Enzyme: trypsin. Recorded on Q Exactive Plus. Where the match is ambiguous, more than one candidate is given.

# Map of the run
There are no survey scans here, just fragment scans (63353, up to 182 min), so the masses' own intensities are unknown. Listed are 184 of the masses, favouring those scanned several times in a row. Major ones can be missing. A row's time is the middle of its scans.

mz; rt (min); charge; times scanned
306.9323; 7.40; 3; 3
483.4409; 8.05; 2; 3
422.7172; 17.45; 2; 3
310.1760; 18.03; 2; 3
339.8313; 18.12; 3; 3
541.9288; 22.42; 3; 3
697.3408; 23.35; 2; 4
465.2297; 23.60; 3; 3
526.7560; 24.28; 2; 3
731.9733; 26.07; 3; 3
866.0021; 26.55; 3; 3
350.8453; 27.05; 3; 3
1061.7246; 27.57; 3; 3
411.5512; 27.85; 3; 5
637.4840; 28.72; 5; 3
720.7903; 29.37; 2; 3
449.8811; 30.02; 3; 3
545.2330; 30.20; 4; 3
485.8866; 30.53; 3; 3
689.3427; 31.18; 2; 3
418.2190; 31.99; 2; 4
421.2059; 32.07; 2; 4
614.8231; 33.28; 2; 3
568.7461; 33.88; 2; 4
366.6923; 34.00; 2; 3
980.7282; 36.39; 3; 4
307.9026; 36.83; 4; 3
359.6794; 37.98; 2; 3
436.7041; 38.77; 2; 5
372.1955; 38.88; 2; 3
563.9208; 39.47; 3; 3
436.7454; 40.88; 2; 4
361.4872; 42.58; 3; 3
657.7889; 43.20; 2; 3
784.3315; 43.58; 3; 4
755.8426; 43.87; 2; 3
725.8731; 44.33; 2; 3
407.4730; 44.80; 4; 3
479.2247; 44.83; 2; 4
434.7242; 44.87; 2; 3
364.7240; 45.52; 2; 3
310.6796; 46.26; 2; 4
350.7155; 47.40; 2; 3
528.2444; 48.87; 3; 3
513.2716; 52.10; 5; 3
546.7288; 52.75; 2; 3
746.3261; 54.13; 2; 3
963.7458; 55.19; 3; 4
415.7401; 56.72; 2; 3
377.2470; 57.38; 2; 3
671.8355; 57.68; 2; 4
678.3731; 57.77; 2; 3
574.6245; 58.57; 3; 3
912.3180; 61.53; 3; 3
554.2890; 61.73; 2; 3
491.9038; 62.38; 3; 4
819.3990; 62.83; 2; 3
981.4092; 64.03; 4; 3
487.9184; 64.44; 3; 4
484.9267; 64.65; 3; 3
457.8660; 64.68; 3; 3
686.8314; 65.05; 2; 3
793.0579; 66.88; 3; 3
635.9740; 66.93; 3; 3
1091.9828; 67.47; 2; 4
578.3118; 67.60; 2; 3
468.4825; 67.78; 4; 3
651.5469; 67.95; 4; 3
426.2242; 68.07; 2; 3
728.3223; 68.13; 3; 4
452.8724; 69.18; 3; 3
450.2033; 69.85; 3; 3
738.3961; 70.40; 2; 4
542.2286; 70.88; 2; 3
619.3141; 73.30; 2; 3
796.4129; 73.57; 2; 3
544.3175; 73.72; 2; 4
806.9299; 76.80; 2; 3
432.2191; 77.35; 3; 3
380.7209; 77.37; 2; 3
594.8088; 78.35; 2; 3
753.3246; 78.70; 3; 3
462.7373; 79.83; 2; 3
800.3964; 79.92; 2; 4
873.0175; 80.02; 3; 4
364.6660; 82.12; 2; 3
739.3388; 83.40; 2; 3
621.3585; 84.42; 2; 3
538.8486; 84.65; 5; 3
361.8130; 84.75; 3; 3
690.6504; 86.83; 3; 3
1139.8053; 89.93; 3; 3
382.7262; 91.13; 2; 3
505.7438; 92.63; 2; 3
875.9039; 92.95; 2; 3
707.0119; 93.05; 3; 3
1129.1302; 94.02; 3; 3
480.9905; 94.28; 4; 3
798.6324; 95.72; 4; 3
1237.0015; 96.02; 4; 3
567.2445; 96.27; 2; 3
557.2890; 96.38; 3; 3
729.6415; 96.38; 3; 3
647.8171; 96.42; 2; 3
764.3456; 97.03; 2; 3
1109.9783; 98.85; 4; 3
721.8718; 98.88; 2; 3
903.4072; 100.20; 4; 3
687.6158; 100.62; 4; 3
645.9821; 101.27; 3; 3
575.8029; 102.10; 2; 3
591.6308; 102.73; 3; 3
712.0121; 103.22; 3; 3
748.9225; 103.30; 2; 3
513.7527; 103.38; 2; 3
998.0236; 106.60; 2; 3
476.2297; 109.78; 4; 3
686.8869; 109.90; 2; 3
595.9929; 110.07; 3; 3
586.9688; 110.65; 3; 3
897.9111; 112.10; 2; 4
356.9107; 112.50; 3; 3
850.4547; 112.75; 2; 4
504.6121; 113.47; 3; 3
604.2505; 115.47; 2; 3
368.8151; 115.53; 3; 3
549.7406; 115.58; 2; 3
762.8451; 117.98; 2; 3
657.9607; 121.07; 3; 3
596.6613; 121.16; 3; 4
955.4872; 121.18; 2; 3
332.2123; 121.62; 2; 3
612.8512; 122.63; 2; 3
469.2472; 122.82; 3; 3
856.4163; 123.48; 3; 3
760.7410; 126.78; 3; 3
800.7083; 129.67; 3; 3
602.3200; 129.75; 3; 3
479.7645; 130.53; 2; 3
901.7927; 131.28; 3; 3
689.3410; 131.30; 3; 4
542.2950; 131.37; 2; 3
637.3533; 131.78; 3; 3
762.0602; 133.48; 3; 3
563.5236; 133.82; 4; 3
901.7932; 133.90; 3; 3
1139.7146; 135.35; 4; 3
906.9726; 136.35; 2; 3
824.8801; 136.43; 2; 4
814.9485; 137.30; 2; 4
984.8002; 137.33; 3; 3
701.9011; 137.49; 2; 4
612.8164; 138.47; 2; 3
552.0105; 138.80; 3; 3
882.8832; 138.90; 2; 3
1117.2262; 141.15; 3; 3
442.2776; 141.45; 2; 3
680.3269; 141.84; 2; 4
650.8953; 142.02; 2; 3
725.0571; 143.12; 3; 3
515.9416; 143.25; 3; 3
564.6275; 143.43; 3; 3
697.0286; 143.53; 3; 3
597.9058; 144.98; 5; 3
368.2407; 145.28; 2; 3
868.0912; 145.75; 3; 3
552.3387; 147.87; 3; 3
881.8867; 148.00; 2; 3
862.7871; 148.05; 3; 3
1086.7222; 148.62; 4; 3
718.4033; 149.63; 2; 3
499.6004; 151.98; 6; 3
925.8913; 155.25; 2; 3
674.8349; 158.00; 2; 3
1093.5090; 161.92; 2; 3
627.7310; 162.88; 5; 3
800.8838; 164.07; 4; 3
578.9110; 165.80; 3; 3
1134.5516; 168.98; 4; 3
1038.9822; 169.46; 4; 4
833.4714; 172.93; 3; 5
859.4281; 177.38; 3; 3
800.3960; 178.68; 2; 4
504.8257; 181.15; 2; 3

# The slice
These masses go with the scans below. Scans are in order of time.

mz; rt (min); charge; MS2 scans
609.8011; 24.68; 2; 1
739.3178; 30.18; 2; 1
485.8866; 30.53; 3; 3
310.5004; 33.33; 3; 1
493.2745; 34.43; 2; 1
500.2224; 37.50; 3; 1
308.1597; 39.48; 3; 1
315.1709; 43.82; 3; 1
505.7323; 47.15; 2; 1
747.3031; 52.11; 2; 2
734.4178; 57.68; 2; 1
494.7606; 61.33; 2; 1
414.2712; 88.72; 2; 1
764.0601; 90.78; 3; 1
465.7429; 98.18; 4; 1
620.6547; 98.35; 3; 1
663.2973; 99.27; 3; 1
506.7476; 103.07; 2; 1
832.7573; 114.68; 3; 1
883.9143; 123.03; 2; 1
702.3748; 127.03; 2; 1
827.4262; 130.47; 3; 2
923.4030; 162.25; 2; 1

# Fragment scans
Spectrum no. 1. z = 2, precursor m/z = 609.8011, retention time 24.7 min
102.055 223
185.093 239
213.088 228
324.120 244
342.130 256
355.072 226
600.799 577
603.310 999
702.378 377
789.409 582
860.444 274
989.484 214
Assignment: QTEASVAQQEK (99%)
Fragment assignments:
102.055 223 immonium E
185.093 239 none
213.088 228 b2-NH3
324.120 244 none
342.130 256 b3-NH3
355.072 226 none
600.799 577 prec-H2O^2
603.310 999 y5
702.378 377 y6
789.409 582 y7
860.444 274 y8
989.484 214 y9

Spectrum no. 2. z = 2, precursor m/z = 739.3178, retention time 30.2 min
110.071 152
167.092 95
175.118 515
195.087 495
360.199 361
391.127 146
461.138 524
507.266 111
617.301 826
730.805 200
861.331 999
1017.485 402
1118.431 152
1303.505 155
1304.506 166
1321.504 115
Assignment: GHEDTIADQEANR plus a sodium ion in place of a proton (+21.982 Da), site not determined (40%); or another sequence or form (60%)
Fragment assignments:
110.071 152 immonium H
167.092 95 a2
175.118 515 y1
195.087 495 b2
360.199 361 y3
391.127 146 none
461.138 524 b4
507.266 111 none
617.301 826 y5
730.805 200 prec-NH3^2
861.331 999 b8
1017.485 402 y9
1118.431 152 b10
1303.505 155 b12
1304.506 166 b12 M+1
1321.504 115 none

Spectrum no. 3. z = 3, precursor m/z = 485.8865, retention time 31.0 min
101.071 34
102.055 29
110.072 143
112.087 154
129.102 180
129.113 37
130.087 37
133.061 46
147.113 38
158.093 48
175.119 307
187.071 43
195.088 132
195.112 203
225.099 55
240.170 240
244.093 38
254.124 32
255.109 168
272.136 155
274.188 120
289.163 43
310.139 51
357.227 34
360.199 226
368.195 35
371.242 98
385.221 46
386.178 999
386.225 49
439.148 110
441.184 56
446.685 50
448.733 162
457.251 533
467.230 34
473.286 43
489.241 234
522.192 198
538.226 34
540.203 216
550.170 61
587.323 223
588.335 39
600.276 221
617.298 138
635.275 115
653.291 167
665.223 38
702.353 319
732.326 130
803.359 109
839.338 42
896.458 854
Assignment: GHEDTIADQEANR (99%)
Fragment assignments:
101.071 34 immonium Q
102.055 29 immonium E
110.072 143 immonium H
112.087 154 immonium R-NH3
129.102 180 none
129.113 37 immonium R
130.087 37 none
133.061 46 none
147.113 38 none
158.093 48 y1-NH3
175.119 307 y1
187.071 43 none
195.088 132 b2
195.112 203 none
225.099 55 none
240.170 240 none
244.093 38 none
254.124 32 none
255.109 168 none
272.136 155 y2-NH3
274.188 120 none
289.163 43 y2
310.139 51 none
357.227 34 none
360.199 226 y3
368.195 35 none
371.242 98 none
385.221 46 none
386.178 999 none
386.225 49 none
439.148 110 none
441.184 56 none
446.685 50 none
448.733 162 none
457.251 533 none
467.230 34 none
473.286 43 none
489.241 234 y4
522.192 198 b5-H2O
538.226 34 none
540.203 216 b5
550.170 61 none
587.323 223 none
588.335 39 none
600.276 221 y5-NH3
617.298 138 y5
635.275 115 b6-H2O
653.291 167 b6
665.223 38 none
702.353 319 none
732.326 130 y6
803.359 109 y7
839.338 42 b8
896.458 854 none

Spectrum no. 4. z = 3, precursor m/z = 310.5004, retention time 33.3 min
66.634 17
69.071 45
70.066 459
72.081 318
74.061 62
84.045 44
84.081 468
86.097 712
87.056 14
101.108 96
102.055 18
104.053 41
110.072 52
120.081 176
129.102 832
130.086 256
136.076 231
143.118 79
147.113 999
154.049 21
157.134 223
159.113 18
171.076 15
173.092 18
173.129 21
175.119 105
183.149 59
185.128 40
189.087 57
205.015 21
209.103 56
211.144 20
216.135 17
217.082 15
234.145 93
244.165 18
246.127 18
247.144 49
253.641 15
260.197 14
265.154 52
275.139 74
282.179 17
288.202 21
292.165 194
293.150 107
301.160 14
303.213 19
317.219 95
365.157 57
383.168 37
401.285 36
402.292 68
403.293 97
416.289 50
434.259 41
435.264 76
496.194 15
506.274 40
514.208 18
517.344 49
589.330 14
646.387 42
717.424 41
Assignment: AHSSMVGIK (99%)
Fragment assignments:
66.634 17 none
69.071 45 none
70.066 459 none
72.081 318 immonium V
74.061 62 y1^2
84.045 44 none
84.081 468 immonium K-NH3
86.097 712 immonium L/I
87.056 14 none
101.108 96 immonium K
102.055 18 none
104.053 41 immonium M
110.072 52 immonium H
120.081 176 none
129.102 832 y1-H2O
130.086 256 y1-NH3
136.076 231 none
143.118 79 none
147.113 999 y1
154.049 21 none
157.134 223 none
159.113 18 y3^2
171.076 15 none
173.092 18 none
173.129 21 none
175.119 105 none
183.149 59 none
185.128 40 none
189.087 57 none
205.015 21 none
209.103 56 b2
211.144 20 none
216.135 17 none
217.082 15 none
234.145 93 none
244.165 18 none
246.127 18 none
247.144 49 none
253.641 15 none
260.197 14 y2
265.154 52 none
275.139 74 none
282.179 17 none
288.202 21 none
292.165 194 none
293.150 107 none
301.160 14 none
303.213 19 none
317.219 95 y3
365.157 57 b4-H2O
383.168 37 b4
401.285 36 none
402.292 68 none
403.293 97 none
416.289 50 y4
434.259 41 none
435.264 76 none
496.194 15 b5-H2O
506.274 40 none
514.208 18 b5
517.344 49 none
589.330 14 none
646.387 42 none
717.424 41 none

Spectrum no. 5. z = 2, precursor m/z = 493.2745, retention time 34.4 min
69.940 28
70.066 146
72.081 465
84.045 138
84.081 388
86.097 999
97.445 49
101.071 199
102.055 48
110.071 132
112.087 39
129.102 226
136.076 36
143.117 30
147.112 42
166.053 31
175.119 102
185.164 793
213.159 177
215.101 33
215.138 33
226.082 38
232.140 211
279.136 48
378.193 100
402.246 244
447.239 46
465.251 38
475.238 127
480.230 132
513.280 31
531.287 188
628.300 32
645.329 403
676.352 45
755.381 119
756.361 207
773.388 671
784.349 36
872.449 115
Assignment: IVQNEGIGR (99%)
Fragment assignments:
69.940 28 none
70.066 146 none
72.081 465 immonium V
84.045 138 immonium E-H2O
84.081 388 none
86.097 999 immonium L/I
97.445 49 none
101.071 199 immonium Q
102.055 48 immonium E
110.071 132 none
112.087 39 immonium R-NH3
129.102 226 none
136.076 36 none
143.117 30 none
147.112 42 none
166.053 31 none
175.119 102 y1
185.164 793 a2
213.159 177 b2
215.101 33 none
215.138 33 none
226.082 38 none
232.140 211 y2
279.136 48 none
378.193 100 y7-H2O^2
402.246 244 y4
447.239 46 none
465.251 38 none
475.238 127 none
480.230 132 none
513.280 31 y5-H2O
531.287 188 y5
628.300 32 y6-NH3
645.329 403 y6
676.352 45 none
755.381 119 y7-H2O
756.361 207 y7-NH3
773.388 671 y7
784.349 36 none
872.449 115 y8

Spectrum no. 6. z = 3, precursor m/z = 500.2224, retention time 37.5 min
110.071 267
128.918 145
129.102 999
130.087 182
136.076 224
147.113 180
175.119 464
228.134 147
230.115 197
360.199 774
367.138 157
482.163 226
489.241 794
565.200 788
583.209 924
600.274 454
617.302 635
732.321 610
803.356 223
Compared with scan 3, this peptide measures about 43.01 Da heavier. Shared peaks include scan 3's y1, y3, y4, y5, y6 and y7. Shifted by that mass: scan 3's b5 to 583.209.
Assignment: [+43.0058]-GHEDTIADQEANR (90%)
Fragment assignments:
110.071 267 immonium H
128.918 145 none
129.102 999 none
130.087 182 none
136.076 224 none
147.113 180 none
175.119 464 y1
228.134 147 none
230.115 197 none
360.199 774 y3
367.138 157 b3
482.163 226 b4
489.241 794 y4
565.200 788 b5-H2O
583.209 924 b5
600.274 454 y5-NH3
617.302 635 y5
732.321 610 y6
803.356 223 y7

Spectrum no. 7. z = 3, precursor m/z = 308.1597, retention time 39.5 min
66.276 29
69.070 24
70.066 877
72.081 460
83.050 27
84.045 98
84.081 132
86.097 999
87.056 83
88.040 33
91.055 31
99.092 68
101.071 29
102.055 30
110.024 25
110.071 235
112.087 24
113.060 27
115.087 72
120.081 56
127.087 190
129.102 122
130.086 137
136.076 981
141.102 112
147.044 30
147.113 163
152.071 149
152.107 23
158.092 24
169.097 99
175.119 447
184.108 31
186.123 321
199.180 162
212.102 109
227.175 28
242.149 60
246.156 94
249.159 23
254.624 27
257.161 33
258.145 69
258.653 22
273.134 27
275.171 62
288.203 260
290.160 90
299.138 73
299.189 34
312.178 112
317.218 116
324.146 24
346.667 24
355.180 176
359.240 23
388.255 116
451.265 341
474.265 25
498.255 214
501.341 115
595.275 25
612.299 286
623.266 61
Assignment: NVPNWHR (90%)
Fragment assignments:
66.276 29 none
69.070 24 none
70.066 877 immonium P
72.081 460 immonium V
83.050 27 none
84.045 98 none
84.081 132 none
86.097 999 none
87.056 83 a1
88.040 33 none
91.055 31 none
99.092 68 none
101.071 29 none
102.055 30 none
110.024 25 none
110.071 235 immonium H
112.087 24 immonium R-NH3
113.060 27 none
115.087 72 none
120.081 56 none
127.087 190 none
129.102 122 none
130.086 137 none
136.076 981 none
141.102 112 none
147.044 30 none
147.113 163 none
152.071 149 none
152.107 23 none
158.092 24 y1-NH3
169.097 99 none
175.119 447 y1
184.108 31 none
186.123 321 a2
199.180 162 none
212.102 109 none
227.175 28 none
242.149 60 none
246.156 94 none
249.159 23 none
254.624 27 none
257.161 33 none
258.145 69 none
258.653 22 none
273.134 27 none
275.171 62 none
288.203 260 none
290.160 90 none
299.138 73 none
299.189 34 none
312.178 112 y2
317.218 116 none
324.146 24 none
346.667 24 y5-NH3^2
355.180 176 y5^2
359.240 23 none
388.255 116 none
451.265 341 none
474.265 25 none
498.255 214 y3
501.341 115 none
595.275 25 y4-NH3
612.299 286 y4
623.266 61 none

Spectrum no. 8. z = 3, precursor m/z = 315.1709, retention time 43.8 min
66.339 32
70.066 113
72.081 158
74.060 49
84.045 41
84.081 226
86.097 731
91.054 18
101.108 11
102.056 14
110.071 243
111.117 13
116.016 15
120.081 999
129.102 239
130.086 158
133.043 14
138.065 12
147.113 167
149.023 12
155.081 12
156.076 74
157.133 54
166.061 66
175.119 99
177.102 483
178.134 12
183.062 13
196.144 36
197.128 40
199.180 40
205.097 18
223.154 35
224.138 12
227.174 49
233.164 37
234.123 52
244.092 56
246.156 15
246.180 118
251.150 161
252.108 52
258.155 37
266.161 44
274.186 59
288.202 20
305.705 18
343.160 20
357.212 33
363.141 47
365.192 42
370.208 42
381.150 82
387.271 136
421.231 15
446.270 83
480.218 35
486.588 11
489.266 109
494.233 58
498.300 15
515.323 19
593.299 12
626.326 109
Assignment: GFLHNEVK (95%)
Fragment assignments:
66.339 32 none
70.066 113 none
72.081 158 immonium V
74.060 49 y1^2
84.045 41 immonium E-H2O
84.081 226 immonium K-NH3
86.097 731 immonium L/I
91.054 18 none
101.108 11 immonium K
102.056 14 immonium E
110.071 243 immonium H
111.117 13 none
116.016 15 none
120.081 999 immonium F
129.102 239 y1-H2O
130.086 158 y1-NH3
133.043 14 none
138.065 12 none
147.113 167 y1
149.023 12 none
155.081 12 none
156.076 74 none
157.133 54 none
166.061 66 none
175.119 99 none
177.102 483 a2
178.134 12 none
183.062 13 none
196.144 36 none
197.128 40 none
199.180 40 none
205.097 18 b2
223.154 35 int. LH-CO
224.138 12 none
227.174 49 none
233.164 37 none
234.123 52 none
244.092 56 int. NE
246.156 15 none
246.180 118 y2
251.150 161 int. LH
252.108 52 int. HN
258.155 37 none
266.161 44 none
274.186 59 none
288.202 20 none
305.705 18 none
343.160 20 int. NEV
357.212 33 y3-H2O
363.141 47 int. HNE-H2O
365.192 42 int. LHN
370.208 42 y6^2
381.150 82 int. HNE
387.271 136 none
421.231 15 none
446.270 83 none
480.218 35 int. HNEV
486.588 11 none
489.266 109 y4
494.233 58 int. LHNE
498.300 15 none
515.323 19 none
593.299 12 none
626.326 109 y5

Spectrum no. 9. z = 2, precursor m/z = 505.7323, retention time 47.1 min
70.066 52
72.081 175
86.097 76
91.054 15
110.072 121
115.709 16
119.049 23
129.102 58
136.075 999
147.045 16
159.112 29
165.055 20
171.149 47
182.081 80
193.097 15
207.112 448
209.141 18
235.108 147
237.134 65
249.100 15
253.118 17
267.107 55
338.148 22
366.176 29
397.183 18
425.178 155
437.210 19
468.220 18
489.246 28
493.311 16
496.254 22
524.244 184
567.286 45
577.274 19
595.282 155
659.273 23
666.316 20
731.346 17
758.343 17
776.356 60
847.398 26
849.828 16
Assignment: YASAEHVAY (85%); or another sequence or form (15%)
Fragment assignments:
70.066 52 none
72.081 175 immonium V
86.097 76 none
91.054 15 none
110.072 121 immonium H
115.709 16 none
119.049 23 none
129.102 58 none
136.075 999 immonium Y
147.045 16 none
159.112 29 none
165.055 20 none
171.149 47 none
182.081 80 y1
193.097 15 none
207.112 448 a2
209.141 18 int. HV-CO
235.108 147 b2
237.134 65 int. HV
249.100 15 int. EH-H2O
253.118 17 y2
267.107 55 int. EH
338.148 22 int. AEH
366.176 29 int. EHV
397.183 18 none
425.178 155 int. SAEH
437.210 19 none
468.220 18 none
489.246 28 y4
493.311 16 none
496.254 22 none
524.244 184 none
567.286 45 none
577.274 19 none
595.282 155 none
659.273 23 b6
666.316 20 none
731.346 17 none
758.343 17 b7
776.356 60 y7
847.398 26 y8
849.828 16 none

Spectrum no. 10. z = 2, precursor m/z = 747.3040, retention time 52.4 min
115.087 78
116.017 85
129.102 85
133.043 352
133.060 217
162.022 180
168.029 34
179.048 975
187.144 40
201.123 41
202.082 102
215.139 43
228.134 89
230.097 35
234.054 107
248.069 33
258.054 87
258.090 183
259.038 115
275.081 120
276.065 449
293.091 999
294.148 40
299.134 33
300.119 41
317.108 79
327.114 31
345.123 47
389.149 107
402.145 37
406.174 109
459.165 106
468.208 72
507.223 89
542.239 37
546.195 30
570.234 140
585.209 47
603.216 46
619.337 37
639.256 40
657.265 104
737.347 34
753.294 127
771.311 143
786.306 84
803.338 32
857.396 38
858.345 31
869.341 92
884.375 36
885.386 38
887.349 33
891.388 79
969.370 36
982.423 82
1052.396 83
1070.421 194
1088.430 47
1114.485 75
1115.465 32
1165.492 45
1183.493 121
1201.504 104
Assignment: GGSPC[+57.0215]SGPASETLNC[+57.0215] (99%)
Fragment assignments:
115.087 78 none
116.017 85 none
129.102 85 none
133.043 352 immonium C(cam)
133.060 217 none
162.022 180 none
168.029 34 none
179.048 975 y1
187.144 40 int. TL-CO
201.123 41 none
202.082 102 b3
215.139 43 int. TL
228.134 89 int. LN
230.097 35 int. PC[+57.0215]-CO
234.054 107 none
248.069 33 int. C[+57.0215]S
258.054 87 none
258.090 183 int. PC[+57.0215]
259.038 115 none
275.081 120 y2-H2O
276.065 449 y2-NH3
293.091 999 y2
294.148 40 none
299.134 33 b4
300.119 41 none
317.108 79 none
327.114 31 int. SPC[+57.0215]-H2O
345.123 47 int. SPC[+57.0215]
389.149 107 y3-NH3
402.145 37 int. GSPC[+57.0215]
406.174 109 y3
459.165 106 b5
468.208 72 none
507.223 89 y4
542.239 37 none
546.195 30 b6
570.234 140 int. PC[+57.0215]SGPA
585.209 47 b7-H2O
603.216 46 b7
619.337 37 none
639.256 40 none
657.265 104 none
737.347 34 none
753.294 127 b9-H2O
771.311 143 b9
786.306 84 none
803.338 32 none
857.396 38 none
858.345 31 b10
869.341 92 none
884.375 36 none
885.386 38 none
887.349 33 none
891.388 79 y8
969.370 36 b11-H2O
982.423 82 none
1052.396 83 none
1070.421 194 b12-H2O
1088.430 47 b12
1114.485 75 none
1115.465 32 none
1165.492 45 none
1183.493 121 b13-H2O
1201.504 104 b13

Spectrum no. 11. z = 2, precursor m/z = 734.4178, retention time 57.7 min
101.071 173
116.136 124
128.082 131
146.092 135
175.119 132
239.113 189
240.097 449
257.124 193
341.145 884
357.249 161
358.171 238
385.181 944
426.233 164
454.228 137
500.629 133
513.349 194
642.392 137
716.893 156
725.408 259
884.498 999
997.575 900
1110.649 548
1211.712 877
Assignment: QQTLLNQERPIK (99%)
Fragment assignments:
101.071 173 a1
116.136 124 none
128.082 131 none
146.092 135 none
175.119 132 none
239.113 189 b2-H2O
240.097 449 b2-NH3
257.124 193 b2
341.145 884 b3-NH3
357.249 161 y3
358.171 238 b3
385.181 944 none
426.233 164 none
454.228 137 b4-NH3
500.629 133 none
513.349 194 y4
642.392 137 y5
716.893 156 none
725.408 259 prec-H2O^2
884.498 999 y7
997.575 900 y8
1110.649 548 none
1211.712 877 y10

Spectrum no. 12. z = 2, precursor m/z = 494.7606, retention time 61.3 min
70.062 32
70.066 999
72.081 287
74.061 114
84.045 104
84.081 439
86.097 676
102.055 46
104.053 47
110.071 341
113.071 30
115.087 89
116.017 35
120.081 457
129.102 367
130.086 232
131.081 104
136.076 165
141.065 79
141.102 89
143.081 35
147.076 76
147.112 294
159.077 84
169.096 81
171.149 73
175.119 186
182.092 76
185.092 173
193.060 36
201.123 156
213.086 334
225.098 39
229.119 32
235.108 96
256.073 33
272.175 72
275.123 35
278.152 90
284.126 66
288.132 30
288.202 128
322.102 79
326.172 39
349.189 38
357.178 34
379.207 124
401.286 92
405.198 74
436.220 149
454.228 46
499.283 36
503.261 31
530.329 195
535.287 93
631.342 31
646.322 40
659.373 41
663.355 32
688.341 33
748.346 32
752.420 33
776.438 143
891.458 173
Assignment: PDLQVSAMK (99%)
Fragment assignments:
70.062 32 none
70.066 999 immonium P
72.081 287 immonium V
74.061 114 none
84.045 104 immonium Q-NH3
84.081 439 immonium K-NH3
86.097 676 immonium L/I
102.055 46 none
104.053 47 immonium M
110.071 341 none
113.071 30 none
115.087 89 none
116.017 35 none
120.081 457 none
129.102 367 y1-H2O
130.086 232 y1-NH3
131.081 104 int. SA-CO
136.076 165 none
141.065 79 int. SA-H2O
141.102 89 none
143.081 35 none
147.076 76 none
147.112 294 y1
159.077 84 int. SA
169.096 81 none
171.149 73 none
175.119 186 none
182.092 76 none
185.092 173 a2
193.060 36 none
201.123 156 int. DL-CO
213.086 334 b2
225.098 39 none
229.119 32 int. DL
235.108 96 none
256.073 33 none
272.175 72 none
275.123 35 none
278.152 90 y2
284.126 66 none
288.132 30 none
288.202 128 none
322.102 79 none
326.172 39 b3
349.189 38 y3
357.178 34 int. DLQ
379.207 124 none
401.286 92 none
405.198 74 none
436.220 149 y4
454.228 46 b4
499.283 36 none
503.261 31 none
530.329 195 none
535.287 93 y5
631.342 31 none
646.322 40 y6-NH3
659.373 41 none
663.355 32 none
688.341 33 none
748.346 32 none
752.420 33 none
776.438 143 y7
891.458 173 y8

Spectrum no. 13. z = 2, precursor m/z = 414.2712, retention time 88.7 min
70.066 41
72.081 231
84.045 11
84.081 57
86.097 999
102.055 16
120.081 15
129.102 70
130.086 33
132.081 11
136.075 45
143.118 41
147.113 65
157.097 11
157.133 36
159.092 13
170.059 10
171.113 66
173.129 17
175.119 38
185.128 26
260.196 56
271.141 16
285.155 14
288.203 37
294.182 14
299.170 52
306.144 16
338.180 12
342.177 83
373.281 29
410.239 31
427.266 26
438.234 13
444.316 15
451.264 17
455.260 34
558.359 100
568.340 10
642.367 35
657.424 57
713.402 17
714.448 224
Assignment: LGVNALLK (99%)
Fragment assignments:
70.066 41 none
72.081 231 immonium V
84.045 11 none
84.081 57 immonium K-NH3
86.097 999 immonium L/I
102.055 16 none
120.081 15 none
129.102 70 y1-H2O
130.086 33 y1-NH3
132.081 11 none
136.075 45 none
143.118 41 a2
147.113 65 y1
157.097 11 int. GV
157.133 36 int. AL-CO
159.092 13 none
170.059 10 none
171.113 66 b2
173.129 17 none
175.119 38 none
185.128 26 int. AL
260.196 56 y2
271.141 16 int. GVN
285.155 14 int. VNA
288.203 37 none
294.182 14 none
299.170 52 int. NAL
306.144 16 none
338.180 12 none
342.177 83 int. GVNA
373.281 29 y3
410.239 31 none
427.266 26 a5
438.234 13 b5-NH3
444.316 15 y4
451.264 17 none
455.260 34 b5
558.359 100 y5
568.340 10 b6
642.367 35 none
657.424 57 y6
713.402 17 none
714.448 224 y7

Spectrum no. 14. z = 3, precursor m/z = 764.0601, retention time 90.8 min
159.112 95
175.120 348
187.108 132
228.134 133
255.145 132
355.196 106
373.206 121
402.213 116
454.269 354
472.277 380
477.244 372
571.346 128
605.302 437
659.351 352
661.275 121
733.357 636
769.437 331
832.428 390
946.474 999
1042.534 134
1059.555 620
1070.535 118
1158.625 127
Assignment: VSATLVSGSDSQVLNVQQSTNR (99%)
Fragment assignments:
159.112 95 a2
175.120 348 y1
187.108 132 b2
228.134 133 int. QV
255.145 132 none
355.196 106 none
373.206 121 int. SATL
402.213 116 none
454.269 354 b5-H2O
472.277 380 b5
477.244 372 y4
571.346 128 b6
605.302 437 y5
659.351 352 none
661.275 121 none
733.357 636 y6
769.437 331 none
832.428 390 y7
946.474 999 y8
1042.534 134 y9-NH3
1059.555 620 y9
1070.535 118 none
1158.625 127 y10

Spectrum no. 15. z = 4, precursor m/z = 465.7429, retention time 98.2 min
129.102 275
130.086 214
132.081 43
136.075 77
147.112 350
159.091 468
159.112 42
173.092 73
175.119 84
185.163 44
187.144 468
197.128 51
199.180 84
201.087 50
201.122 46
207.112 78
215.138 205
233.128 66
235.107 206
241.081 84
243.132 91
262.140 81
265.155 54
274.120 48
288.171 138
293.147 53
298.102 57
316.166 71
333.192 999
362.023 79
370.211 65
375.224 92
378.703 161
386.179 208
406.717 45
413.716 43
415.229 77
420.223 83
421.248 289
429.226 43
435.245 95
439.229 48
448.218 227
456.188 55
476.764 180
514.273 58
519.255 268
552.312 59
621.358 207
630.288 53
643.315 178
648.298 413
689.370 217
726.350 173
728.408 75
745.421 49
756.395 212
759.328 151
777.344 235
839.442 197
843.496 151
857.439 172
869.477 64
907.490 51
Assignment: RNDKELLTLEEADWK (99%)
Fragment assignments:
129.102 275 y1-H2O
130.086 214 y1-NH3
132.081 43 none
136.075 77 none
147.112 350 y1
159.091 468 immonium W
159.112 42 none
173.092 73 int. EA-CO
175.119 84 none
185.163 44 none
187.144 468 int. LT-CO
197.128 51 int. LT-H2O
199.180 84 none
201.087 50 int. EA
201.122 46 none
207.112 78 none
215.138 205 int. LT
233.128 66 none
235.107 206 none
241.081 84 none
243.132 91 int. EL
262.140 81 none
265.155 54 none
274.120 48 none
288.171 138 none
293.147 53 none
298.102 57 none
316.166 71 y2-NH3
333.192 999 y2
362.023 79 none
370.211 65 none
375.224 92 none
378.703 161 b6^2
386.179 208 b3
406.717 45 none
413.716 43 none
415.229 77 none
420.223 83 none
421.248 289 none
429.226 43 none
435.245 95 b7^2
439.229 48 none
448.218 227 y3
456.188 55 none
476.764 180 b8-H2O^2
514.273 58 b4
519.255 268 y4
552.312 59 none
621.358 207 none
630.288 53 y5-H2O
643.315 178 b5
648.298 413 y5
689.370 217 none
726.350 173 none
728.408 75 a6
745.421 49 none
756.395 212 b6
759.328 151 y6-H2O
777.344 235 y6
839.442 197 none
843.496 151 none
857.439 172 none
869.477 64 b7
907.490 51 none

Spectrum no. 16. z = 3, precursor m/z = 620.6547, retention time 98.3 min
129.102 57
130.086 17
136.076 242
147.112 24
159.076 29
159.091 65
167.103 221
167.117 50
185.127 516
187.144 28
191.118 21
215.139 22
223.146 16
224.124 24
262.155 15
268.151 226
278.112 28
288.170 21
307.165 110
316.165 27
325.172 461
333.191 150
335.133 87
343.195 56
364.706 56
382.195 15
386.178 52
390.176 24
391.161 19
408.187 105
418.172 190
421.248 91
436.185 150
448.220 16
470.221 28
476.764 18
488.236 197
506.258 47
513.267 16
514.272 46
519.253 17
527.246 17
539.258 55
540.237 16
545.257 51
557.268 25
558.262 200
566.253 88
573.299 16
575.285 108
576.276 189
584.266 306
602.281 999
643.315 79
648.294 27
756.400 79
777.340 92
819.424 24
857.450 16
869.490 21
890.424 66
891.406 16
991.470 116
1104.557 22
The same neutral mass as scan 15, at another charge and at about the same time. Shared peaks include that scan's b6, b7, y1, y2, y3, y4, y5 and y6.
Assignment: RNDKELLTLEEADWK (90%)
Fragment assignments:
129.102 57 y1-H2O
130.086 17 y1-NH3
136.076 242 none
147.112 24 y1
159.076 29 none
159.091 65 immonium W
167.103 221 none
167.117 50 none
185.127 516 none
187.144 28 none
191.118 21 none
215.139 22 none
223.146 16 none
224.124 24 none
262.155 15 none
268.151 226 none
278.112 28 none
288.170 21 none
307.165 110 none
316.165 27 y2-NH3
325.172 461 none
333.191 150 y2
335.133 87 none
343.195 56 none
364.706 56 none
382.195 15 none
386.178 52 b3
390.176 24 none
391.161 19 none
408.187 105 none
418.172 190 none
421.248 91 none
436.185 150 none
448.220 16 y3
470.221 28 none
476.764 18 b8-H2O^2
488.236 197 none
506.258 47 none
513.267 16 none
514.272 46 b4
519.253 17 y4
527.246 17 none
539.258 55 none
540.237 16 none
545.257 51 none
557.268 25 none
558.262 200 none
566.253 88 none
573.299 16 none
575.285 108 none
576.276 189 none
584.266 306 none
602.281 999 none
643.315 79 b5
648.294 27 y5
756.400 79 b6
777.340 92 y6
819.424 24 none
857.450 16 none
869.490 21 b7
890.424 66 y7
891.406 16 none
991.470 116 y8
1104.557 22 y9

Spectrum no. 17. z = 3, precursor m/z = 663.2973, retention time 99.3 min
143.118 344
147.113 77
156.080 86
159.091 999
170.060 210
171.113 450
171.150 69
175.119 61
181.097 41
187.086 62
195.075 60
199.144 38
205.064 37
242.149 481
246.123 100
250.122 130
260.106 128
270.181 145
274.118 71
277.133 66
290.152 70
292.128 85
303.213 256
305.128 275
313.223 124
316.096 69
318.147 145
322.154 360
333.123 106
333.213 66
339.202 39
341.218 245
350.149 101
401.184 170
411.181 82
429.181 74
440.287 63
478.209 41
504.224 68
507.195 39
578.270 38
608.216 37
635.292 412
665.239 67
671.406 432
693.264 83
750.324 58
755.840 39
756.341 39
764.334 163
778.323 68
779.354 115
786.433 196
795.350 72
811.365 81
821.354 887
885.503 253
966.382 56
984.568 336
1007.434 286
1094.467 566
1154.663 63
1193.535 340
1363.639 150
Assignment: WYQM[+15.9949]GIVSWGEGC[+57.0215]DRK (99%)
Fragment assignments:
143.118 344 int. GI-CO
147.113 77 y1
156.080 86 none
159.091 999 immonium W
170.060 210 none
171.113 450 int. GI
171.150 69 none
175.119 61 none
181.097 41 none
187.086 62 none
195.075 60 none
199.144 38 none
205.064 37 int. M[+15.9949]G
242.149 481 none
246.123 100 int. SW-CO
250.122 130 none
260.106 128 none
270.181 145 int. GIV
274.118 71 int. SW
277.133 66 none
290.152 70 none
292.128 85 int. YQ
303.213 256 y2
305.128 275 none
313.223 124 none
316.096 69 none
318.147 145 y5^2
322.154 360 a2
333.123 106 int. QM[+15.9949]G
333.213 66 none
339.202 39 none
341.218 245 none
350.149 101 b2
401.184 170 none
411.181 82 y7^2
429.181 74 none
440.287 63 none
478.209 41 b3
504.224 68 y8^2
507.195 39 none
578.270 38 y4
608.216 37 b4-NH3
635.292 412 y5
665.239 67 b5-NH3
671.406 432 none
693.264 83 none
750.324 58 none
755.840 39 y13^2
756.341 39 y13^2 M+1
764.334 163 y6
778.323 68 b6-NH3
779.354 115 none
786.433 196 none
795.350 72 b6
811.365 81 y14-NH3^2
821.354 887 y7
885.503 253 none
966.382 56 none
984.568 336 none
1007.434 286 y8
1094.467 566 y9
1154.663 63 none
1193.535 340 y10
1363.639 150 y12

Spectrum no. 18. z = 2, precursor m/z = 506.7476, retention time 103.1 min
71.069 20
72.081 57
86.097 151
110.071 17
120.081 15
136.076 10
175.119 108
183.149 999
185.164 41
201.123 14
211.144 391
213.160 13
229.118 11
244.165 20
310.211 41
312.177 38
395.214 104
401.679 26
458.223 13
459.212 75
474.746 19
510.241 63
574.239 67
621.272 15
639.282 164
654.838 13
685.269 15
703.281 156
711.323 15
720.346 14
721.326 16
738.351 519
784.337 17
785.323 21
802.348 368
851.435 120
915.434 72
Assignment: PIVEDM[+15.9949]HR (99%)
Fragment assignments:
71.069 20 none
72.081 57 immonium V
86.097 151 immonium L/I
110.071 17 immonium H
120.081 15 none
136.076 10 none
175.119 108 y1
183.149 999 a2
185.164 41 int. IV-CO
201.123 14 int. VE-CO
211.144 391 b2
213.160 13 int. IV
229.118 11 int. VE
244.165 20 none
310.211 41 b3
312.177 38 y2
395.214 104 y3-CH4SO
401.679 26 y6^2
458.223 13 y7^2
459.212 75 y3
474.746 19 prec-CH4SO^2
510.241 63 y4-CH4SO
574.239 67 y4
621.272 15 none
639.282 164 y5-CH4SO
654.838 13 none
685.269 15 y5-H2O
703.281 156 y5
711.323 15 none
720.346 14 none
721.326 16 none
738.351 519 y6-CH4SO
784.337 17 y6-H2O
785.323 21 y6-NH3
802.348 368 y6
851.435 120 y7-CH4SO
915.434 72 y7

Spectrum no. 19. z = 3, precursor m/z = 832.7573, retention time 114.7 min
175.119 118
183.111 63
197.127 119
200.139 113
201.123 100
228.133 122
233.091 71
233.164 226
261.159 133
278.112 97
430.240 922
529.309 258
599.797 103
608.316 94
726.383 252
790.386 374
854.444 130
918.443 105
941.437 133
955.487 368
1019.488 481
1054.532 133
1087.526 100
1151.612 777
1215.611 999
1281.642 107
Assignment: LFSSTYQNINIPVTQNM[+15.9949]VPSAR (90%)
Fragment assignments:
175.119 118 y1
183.111 63 int. VT-H2O
197.127 119 int. PV
200.139 113 int. NI-CO
201.123 100 int. VT
228.133 122 int. NI
233.091 71 none
233.164 226 a2
261.159 133 b2
278.112 97 none
430.240 922 y4
529.309 258 y5
599.797 103 y11-NH3^2
608.316 94 y11^2
726.383 252 y7-CH4SO
790.386 374 y7
854.444 130 y8-CH4SO
918.443 105 y8
941.437 133 b8
955.487 368 y9-CH4SO
1019.488 481 y9
1054.532 133 b9
1087.526 100 none
1151.612 777 y11-CH4SO
1215.611 999 y11
1281.642 107 b11

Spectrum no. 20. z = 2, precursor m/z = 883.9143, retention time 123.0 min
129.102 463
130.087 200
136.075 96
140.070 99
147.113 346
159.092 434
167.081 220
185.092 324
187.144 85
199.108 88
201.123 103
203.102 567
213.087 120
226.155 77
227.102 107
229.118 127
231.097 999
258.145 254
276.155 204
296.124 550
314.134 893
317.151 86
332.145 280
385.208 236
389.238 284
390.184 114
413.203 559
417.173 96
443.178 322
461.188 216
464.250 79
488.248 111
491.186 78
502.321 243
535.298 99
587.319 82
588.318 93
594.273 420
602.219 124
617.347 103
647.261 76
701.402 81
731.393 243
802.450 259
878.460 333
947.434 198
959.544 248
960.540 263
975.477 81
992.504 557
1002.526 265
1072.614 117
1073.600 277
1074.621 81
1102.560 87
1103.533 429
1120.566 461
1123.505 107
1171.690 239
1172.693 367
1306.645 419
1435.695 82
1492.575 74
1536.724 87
Assignment: TETEWQNFNDIIEK (99%)
Fragment assignments:
129.102 463 y1-H2O
130.087 200 y1-NH3
136.075 96 none
140.070 99 none
147.113 346 y1
159.092 434 immonium W
167.081 220 none
185.092 324 none
187.144 85 none
199.108 88 none
201.123 103 int. DI-CO
203.102 567 a2
213.087 120 b2-H2O
226.155 77 none
227.102 107 none
229.118 127 int. DI
231.097 999 b2
258.145 254 y2-H2O
276.155 204 y2
296.124 550 none
314.134 893 b3-H2O
317.151 86 none
332.145 280 b3
385.208 236 none
389.238 284 y3
390.184 114 none
413.203 559 none
417.173 96 int. TEW
443.178 322 b4-H2O
461.188 216 b4
464.250 79 none
488.248 111 y8-NH3^2
491.186 78 int. NFND
502.321 243 y4
535.298 99 none
587.319 82 none
588.318 93 none
594.273 420 none
602.219 124 none
617.347 103 y5
647.261 76 b5
701.402 81 none
731.393 243 y6
802.450 259 none
878.460 333 y7
947.434 198 none
959.544 248 none
960.540 263 none
975.477 81 y8-NH3
992.504 557 y8
1002.526 265 none
1072.614 117 none
1073.600 277 none
1074.621 81 none
1102.560 87 y9-H2O
1103.533 429 y9-NH3
1120.566 461 y9
1123.505 107 none
1171.690 239 none
1172.693 367 none
1306.645 419 y10
1435.695 82 y11
1492.575 74 none
1536.724 87 y12

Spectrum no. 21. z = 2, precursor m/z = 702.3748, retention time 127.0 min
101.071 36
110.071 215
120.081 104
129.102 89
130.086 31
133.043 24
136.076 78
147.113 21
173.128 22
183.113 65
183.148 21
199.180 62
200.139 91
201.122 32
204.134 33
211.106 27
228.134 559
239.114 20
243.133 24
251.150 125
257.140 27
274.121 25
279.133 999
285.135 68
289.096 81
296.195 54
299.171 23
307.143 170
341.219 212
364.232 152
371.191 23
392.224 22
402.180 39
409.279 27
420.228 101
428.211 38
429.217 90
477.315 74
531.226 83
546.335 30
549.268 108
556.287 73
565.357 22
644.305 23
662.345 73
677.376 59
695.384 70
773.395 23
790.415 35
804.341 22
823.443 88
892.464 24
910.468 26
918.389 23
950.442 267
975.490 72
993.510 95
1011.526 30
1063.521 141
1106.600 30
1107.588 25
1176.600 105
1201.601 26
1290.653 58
Assignment: INLLC[+57.0215]QIEIC[+57.0215]K (99%)
Fragment assignments:
101.071 36 immonium Q
110.071 215 none
120.081 104 none
129.102 89 y1-H2O
130.086 31 y1-NH3
133.043 24 immonium C(cam)
136.076 78 none
147.113 21 y1
173.128 22 none
183.113 65 none
183.148 21 none
199.180 62 none
200.139 91 a2
201.122 32 none
204.134 33 none
211.106 27 b2-NH3
228.134 559 b2
239.114 20 none
243.133 24 none
251.150 125 none
257.140 27 none
274.121 25 none
279.133 999 none
285.135 68 none
289.096 81 none
296.195 54 none
299.171 23 none
307.143 170 y2
341.219 212 b3
364.232 152 none
371.191 23 int. QIE
392.224 22 none
402.180 39 int. LC[+57.0215]Q
409.279 27 none
420.228 101 y3
428.211 38 none
429.217 90 none
477.315 74 none
531.226 83 int. C[+57.0215]QIE
546.335 30 none
549.268 108 y4
556.287 73 none
565.357 22 none
644.305 23 none
662.345 73 y5
677.376 59 none
695.384 70 none
773.395 23 y6-NH3
790.415 35 y6
804.341 22 none
823.443 88 none
892.464 24 none
910.468 26 none
918.389 23 none
950.442 267 y7
975.490 72 none
993.510 95 none
1011.526 30 none
1063.521 141 y8
1106.600 30 none
1107.588 25 none
1176.600 105 y9
1201.601 26 none
1290.653 58 y10

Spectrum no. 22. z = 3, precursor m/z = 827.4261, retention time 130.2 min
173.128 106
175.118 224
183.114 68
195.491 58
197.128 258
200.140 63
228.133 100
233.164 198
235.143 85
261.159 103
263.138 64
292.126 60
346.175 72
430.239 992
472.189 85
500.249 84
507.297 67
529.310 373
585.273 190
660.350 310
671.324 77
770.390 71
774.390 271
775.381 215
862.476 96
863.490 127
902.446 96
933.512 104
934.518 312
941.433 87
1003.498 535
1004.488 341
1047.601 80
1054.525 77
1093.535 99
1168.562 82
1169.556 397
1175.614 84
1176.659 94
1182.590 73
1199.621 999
Compared with scan 19, this peptide measures about 15.99 Da lighter. Shared peaks include that scan's b2, b8, b9, y1, y4 and y5. Moved by the same mass: that scan's y7 to 774.390, y8 to 902.446, y9 to 1003.498, y11 to 1199.621.
Assignment: LFSSTYQNINIPVTQNMVPSAR (99%)
Fragment assignments:
173.128 106 none
175.118 224 y1
183.114 68 none
195.491 58 none
197.128 258 int. PV
200.140 63 int. NI-CO
228.133 100 int. NI
233.164 198 a2
235.143 85 none
261.159 103 b2
263.138 64 none
292.126 60 int. YQ
346.175 72 none
430.239 992 y4
472.189 85 none
500.249 84 none
507.297 67 none
529.310 373 y5
585.273 190 none
660.350 310 y6
671.324 77 none
770.390 71 none
774.390 271 y7
775.381 215 none
862.476 96 none
863.490 127 none
902.446 96 y8
933.512 104 none
934.518 312 none
941.433 87 b8
1003.498 535 y9
1004.488 341 none
1047.601 80 none
1054.525 77 b9
1093.535 99 none
1168.562 82 b10
1169.556 397 none
1175.614 84 none
1176.659 94 none
1182.590 73 y11-NH3
1199.621 999 y11

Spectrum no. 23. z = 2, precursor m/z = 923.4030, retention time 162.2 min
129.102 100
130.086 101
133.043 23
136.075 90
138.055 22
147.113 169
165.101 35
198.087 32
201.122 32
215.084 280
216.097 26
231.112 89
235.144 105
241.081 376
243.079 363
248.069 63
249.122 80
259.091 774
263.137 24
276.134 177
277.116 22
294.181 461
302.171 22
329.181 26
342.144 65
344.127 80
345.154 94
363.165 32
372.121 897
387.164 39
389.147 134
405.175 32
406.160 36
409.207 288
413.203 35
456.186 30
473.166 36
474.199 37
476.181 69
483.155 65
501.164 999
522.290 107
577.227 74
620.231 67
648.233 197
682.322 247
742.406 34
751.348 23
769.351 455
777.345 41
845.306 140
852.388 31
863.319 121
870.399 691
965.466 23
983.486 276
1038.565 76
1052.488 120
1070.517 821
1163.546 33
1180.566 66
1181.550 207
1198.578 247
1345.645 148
Assignment: C[+39.9949]VEEFQSLTSC[+57.0215]LDFK (75%); or another sequence or form (25%)
Fragment assignments:
129.102 100 y1-H2O
130.086 101 y1-NH3
133.043 23 immonium C(cam)
136.075 90 none
138.055 22 none
147.113 169 y1
165.101 35 none
198.087 32 int. QS-H2O
201.122 32 int. SL
215.084 280 a2
216.097 26 int. QS
231.112 89 none
235.144 105 none
241.081 376 int. EE-H2O
243.079 363 b2
248.069 63 int. SC[+57.0215]
249.122 80 int. EF-CO
259.091 774 int. EE
263.137 24 none
276.134 177 int. FQ
277.116 22 int. EF
294.181 461 y2
302.171 22 int. SLT
329.181 26 int. QSL
342.144 65 none
344.127 80 a3
345.154 94 int. FQS-H2O
363.165 32 int. FQS
372.121 897 b3
387.164 39 int. EFQ-H2O
389.147 134 int. C[+57.0215]LD
405.175 32 int. EFQ
406.160 36 int. EEF
409.207 288 y3
413.203 35 none
456.186 30 none
473.166 36 a4
474.199 37 none
476.181 69 int. SC[+57.0215]LD
483.155 65 b4-H2O
501.164 999 b4
522.290 107 y4
577.227 74 none
620.231 67 none
648.233 197 b5
682.322 247 y5
742.406 34 none
751.348 23 y6-H2O
769.351 455 y6
777.345 41 none
845.306 140 b7-H2O
852.388 31 y7-H2O
863.319 121 b7
870.399 691 y7
965.466 23 y8-H2O
983.486 276 y8
1038.565 76 none
1052.488 120 none
1070.517 821 y9
1163.546 33 none
1180.566 66 y10-H2O
1181.550 207 y10-NH3
1198.578 247 y10
1345.645 148 y11

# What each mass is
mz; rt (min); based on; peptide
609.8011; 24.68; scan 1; QTEASVAQQEK
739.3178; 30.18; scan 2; GHEDTIADQEANR, carrying a sodium ion in place of a proton (+21.982 Da) at an undetermined site (only a guess)
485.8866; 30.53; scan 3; GHEDTIADQEANR
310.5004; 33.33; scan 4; AHSSMVGIK
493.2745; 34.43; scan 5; IVQNEGIGR
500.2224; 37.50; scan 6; [+43.0058]-GHEDTIADQEANR
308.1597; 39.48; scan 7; NVPNWHR
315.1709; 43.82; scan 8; GFLHNEVK
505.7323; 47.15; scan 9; YASAEHVAY
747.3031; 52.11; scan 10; GGSPC[+57.0215]SGPASETLNC[+57.0215]
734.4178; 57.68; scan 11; QQTLLNQERPIK
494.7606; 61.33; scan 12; PDLQVSAMK
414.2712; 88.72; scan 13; LGVNALLK
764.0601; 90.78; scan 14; VSATLVSGSDSQVLNVQQSTNR
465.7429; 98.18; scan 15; RNDKELLTLEEADWK
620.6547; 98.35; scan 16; RNDKELLTLEEADWK
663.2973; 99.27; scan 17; WYQM[+15.9949]GIVSWGEGC[+57.0215]DRK
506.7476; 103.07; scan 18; PIVEDM[+15.9949]HR
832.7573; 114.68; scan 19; LFSSTYQNINIPVTQNM[+15.9949]VPSAR
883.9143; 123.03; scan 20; TETEWQNFNDIIEK
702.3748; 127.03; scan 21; INLLC[+57.0215]QIEIC[+57.0215]K
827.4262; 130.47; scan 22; LFSSTYQNINIPVTQNMVPSAR
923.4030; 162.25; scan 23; C[+39.9949]VEEFQSLTSC[+57.0215]LDFK (uncertain)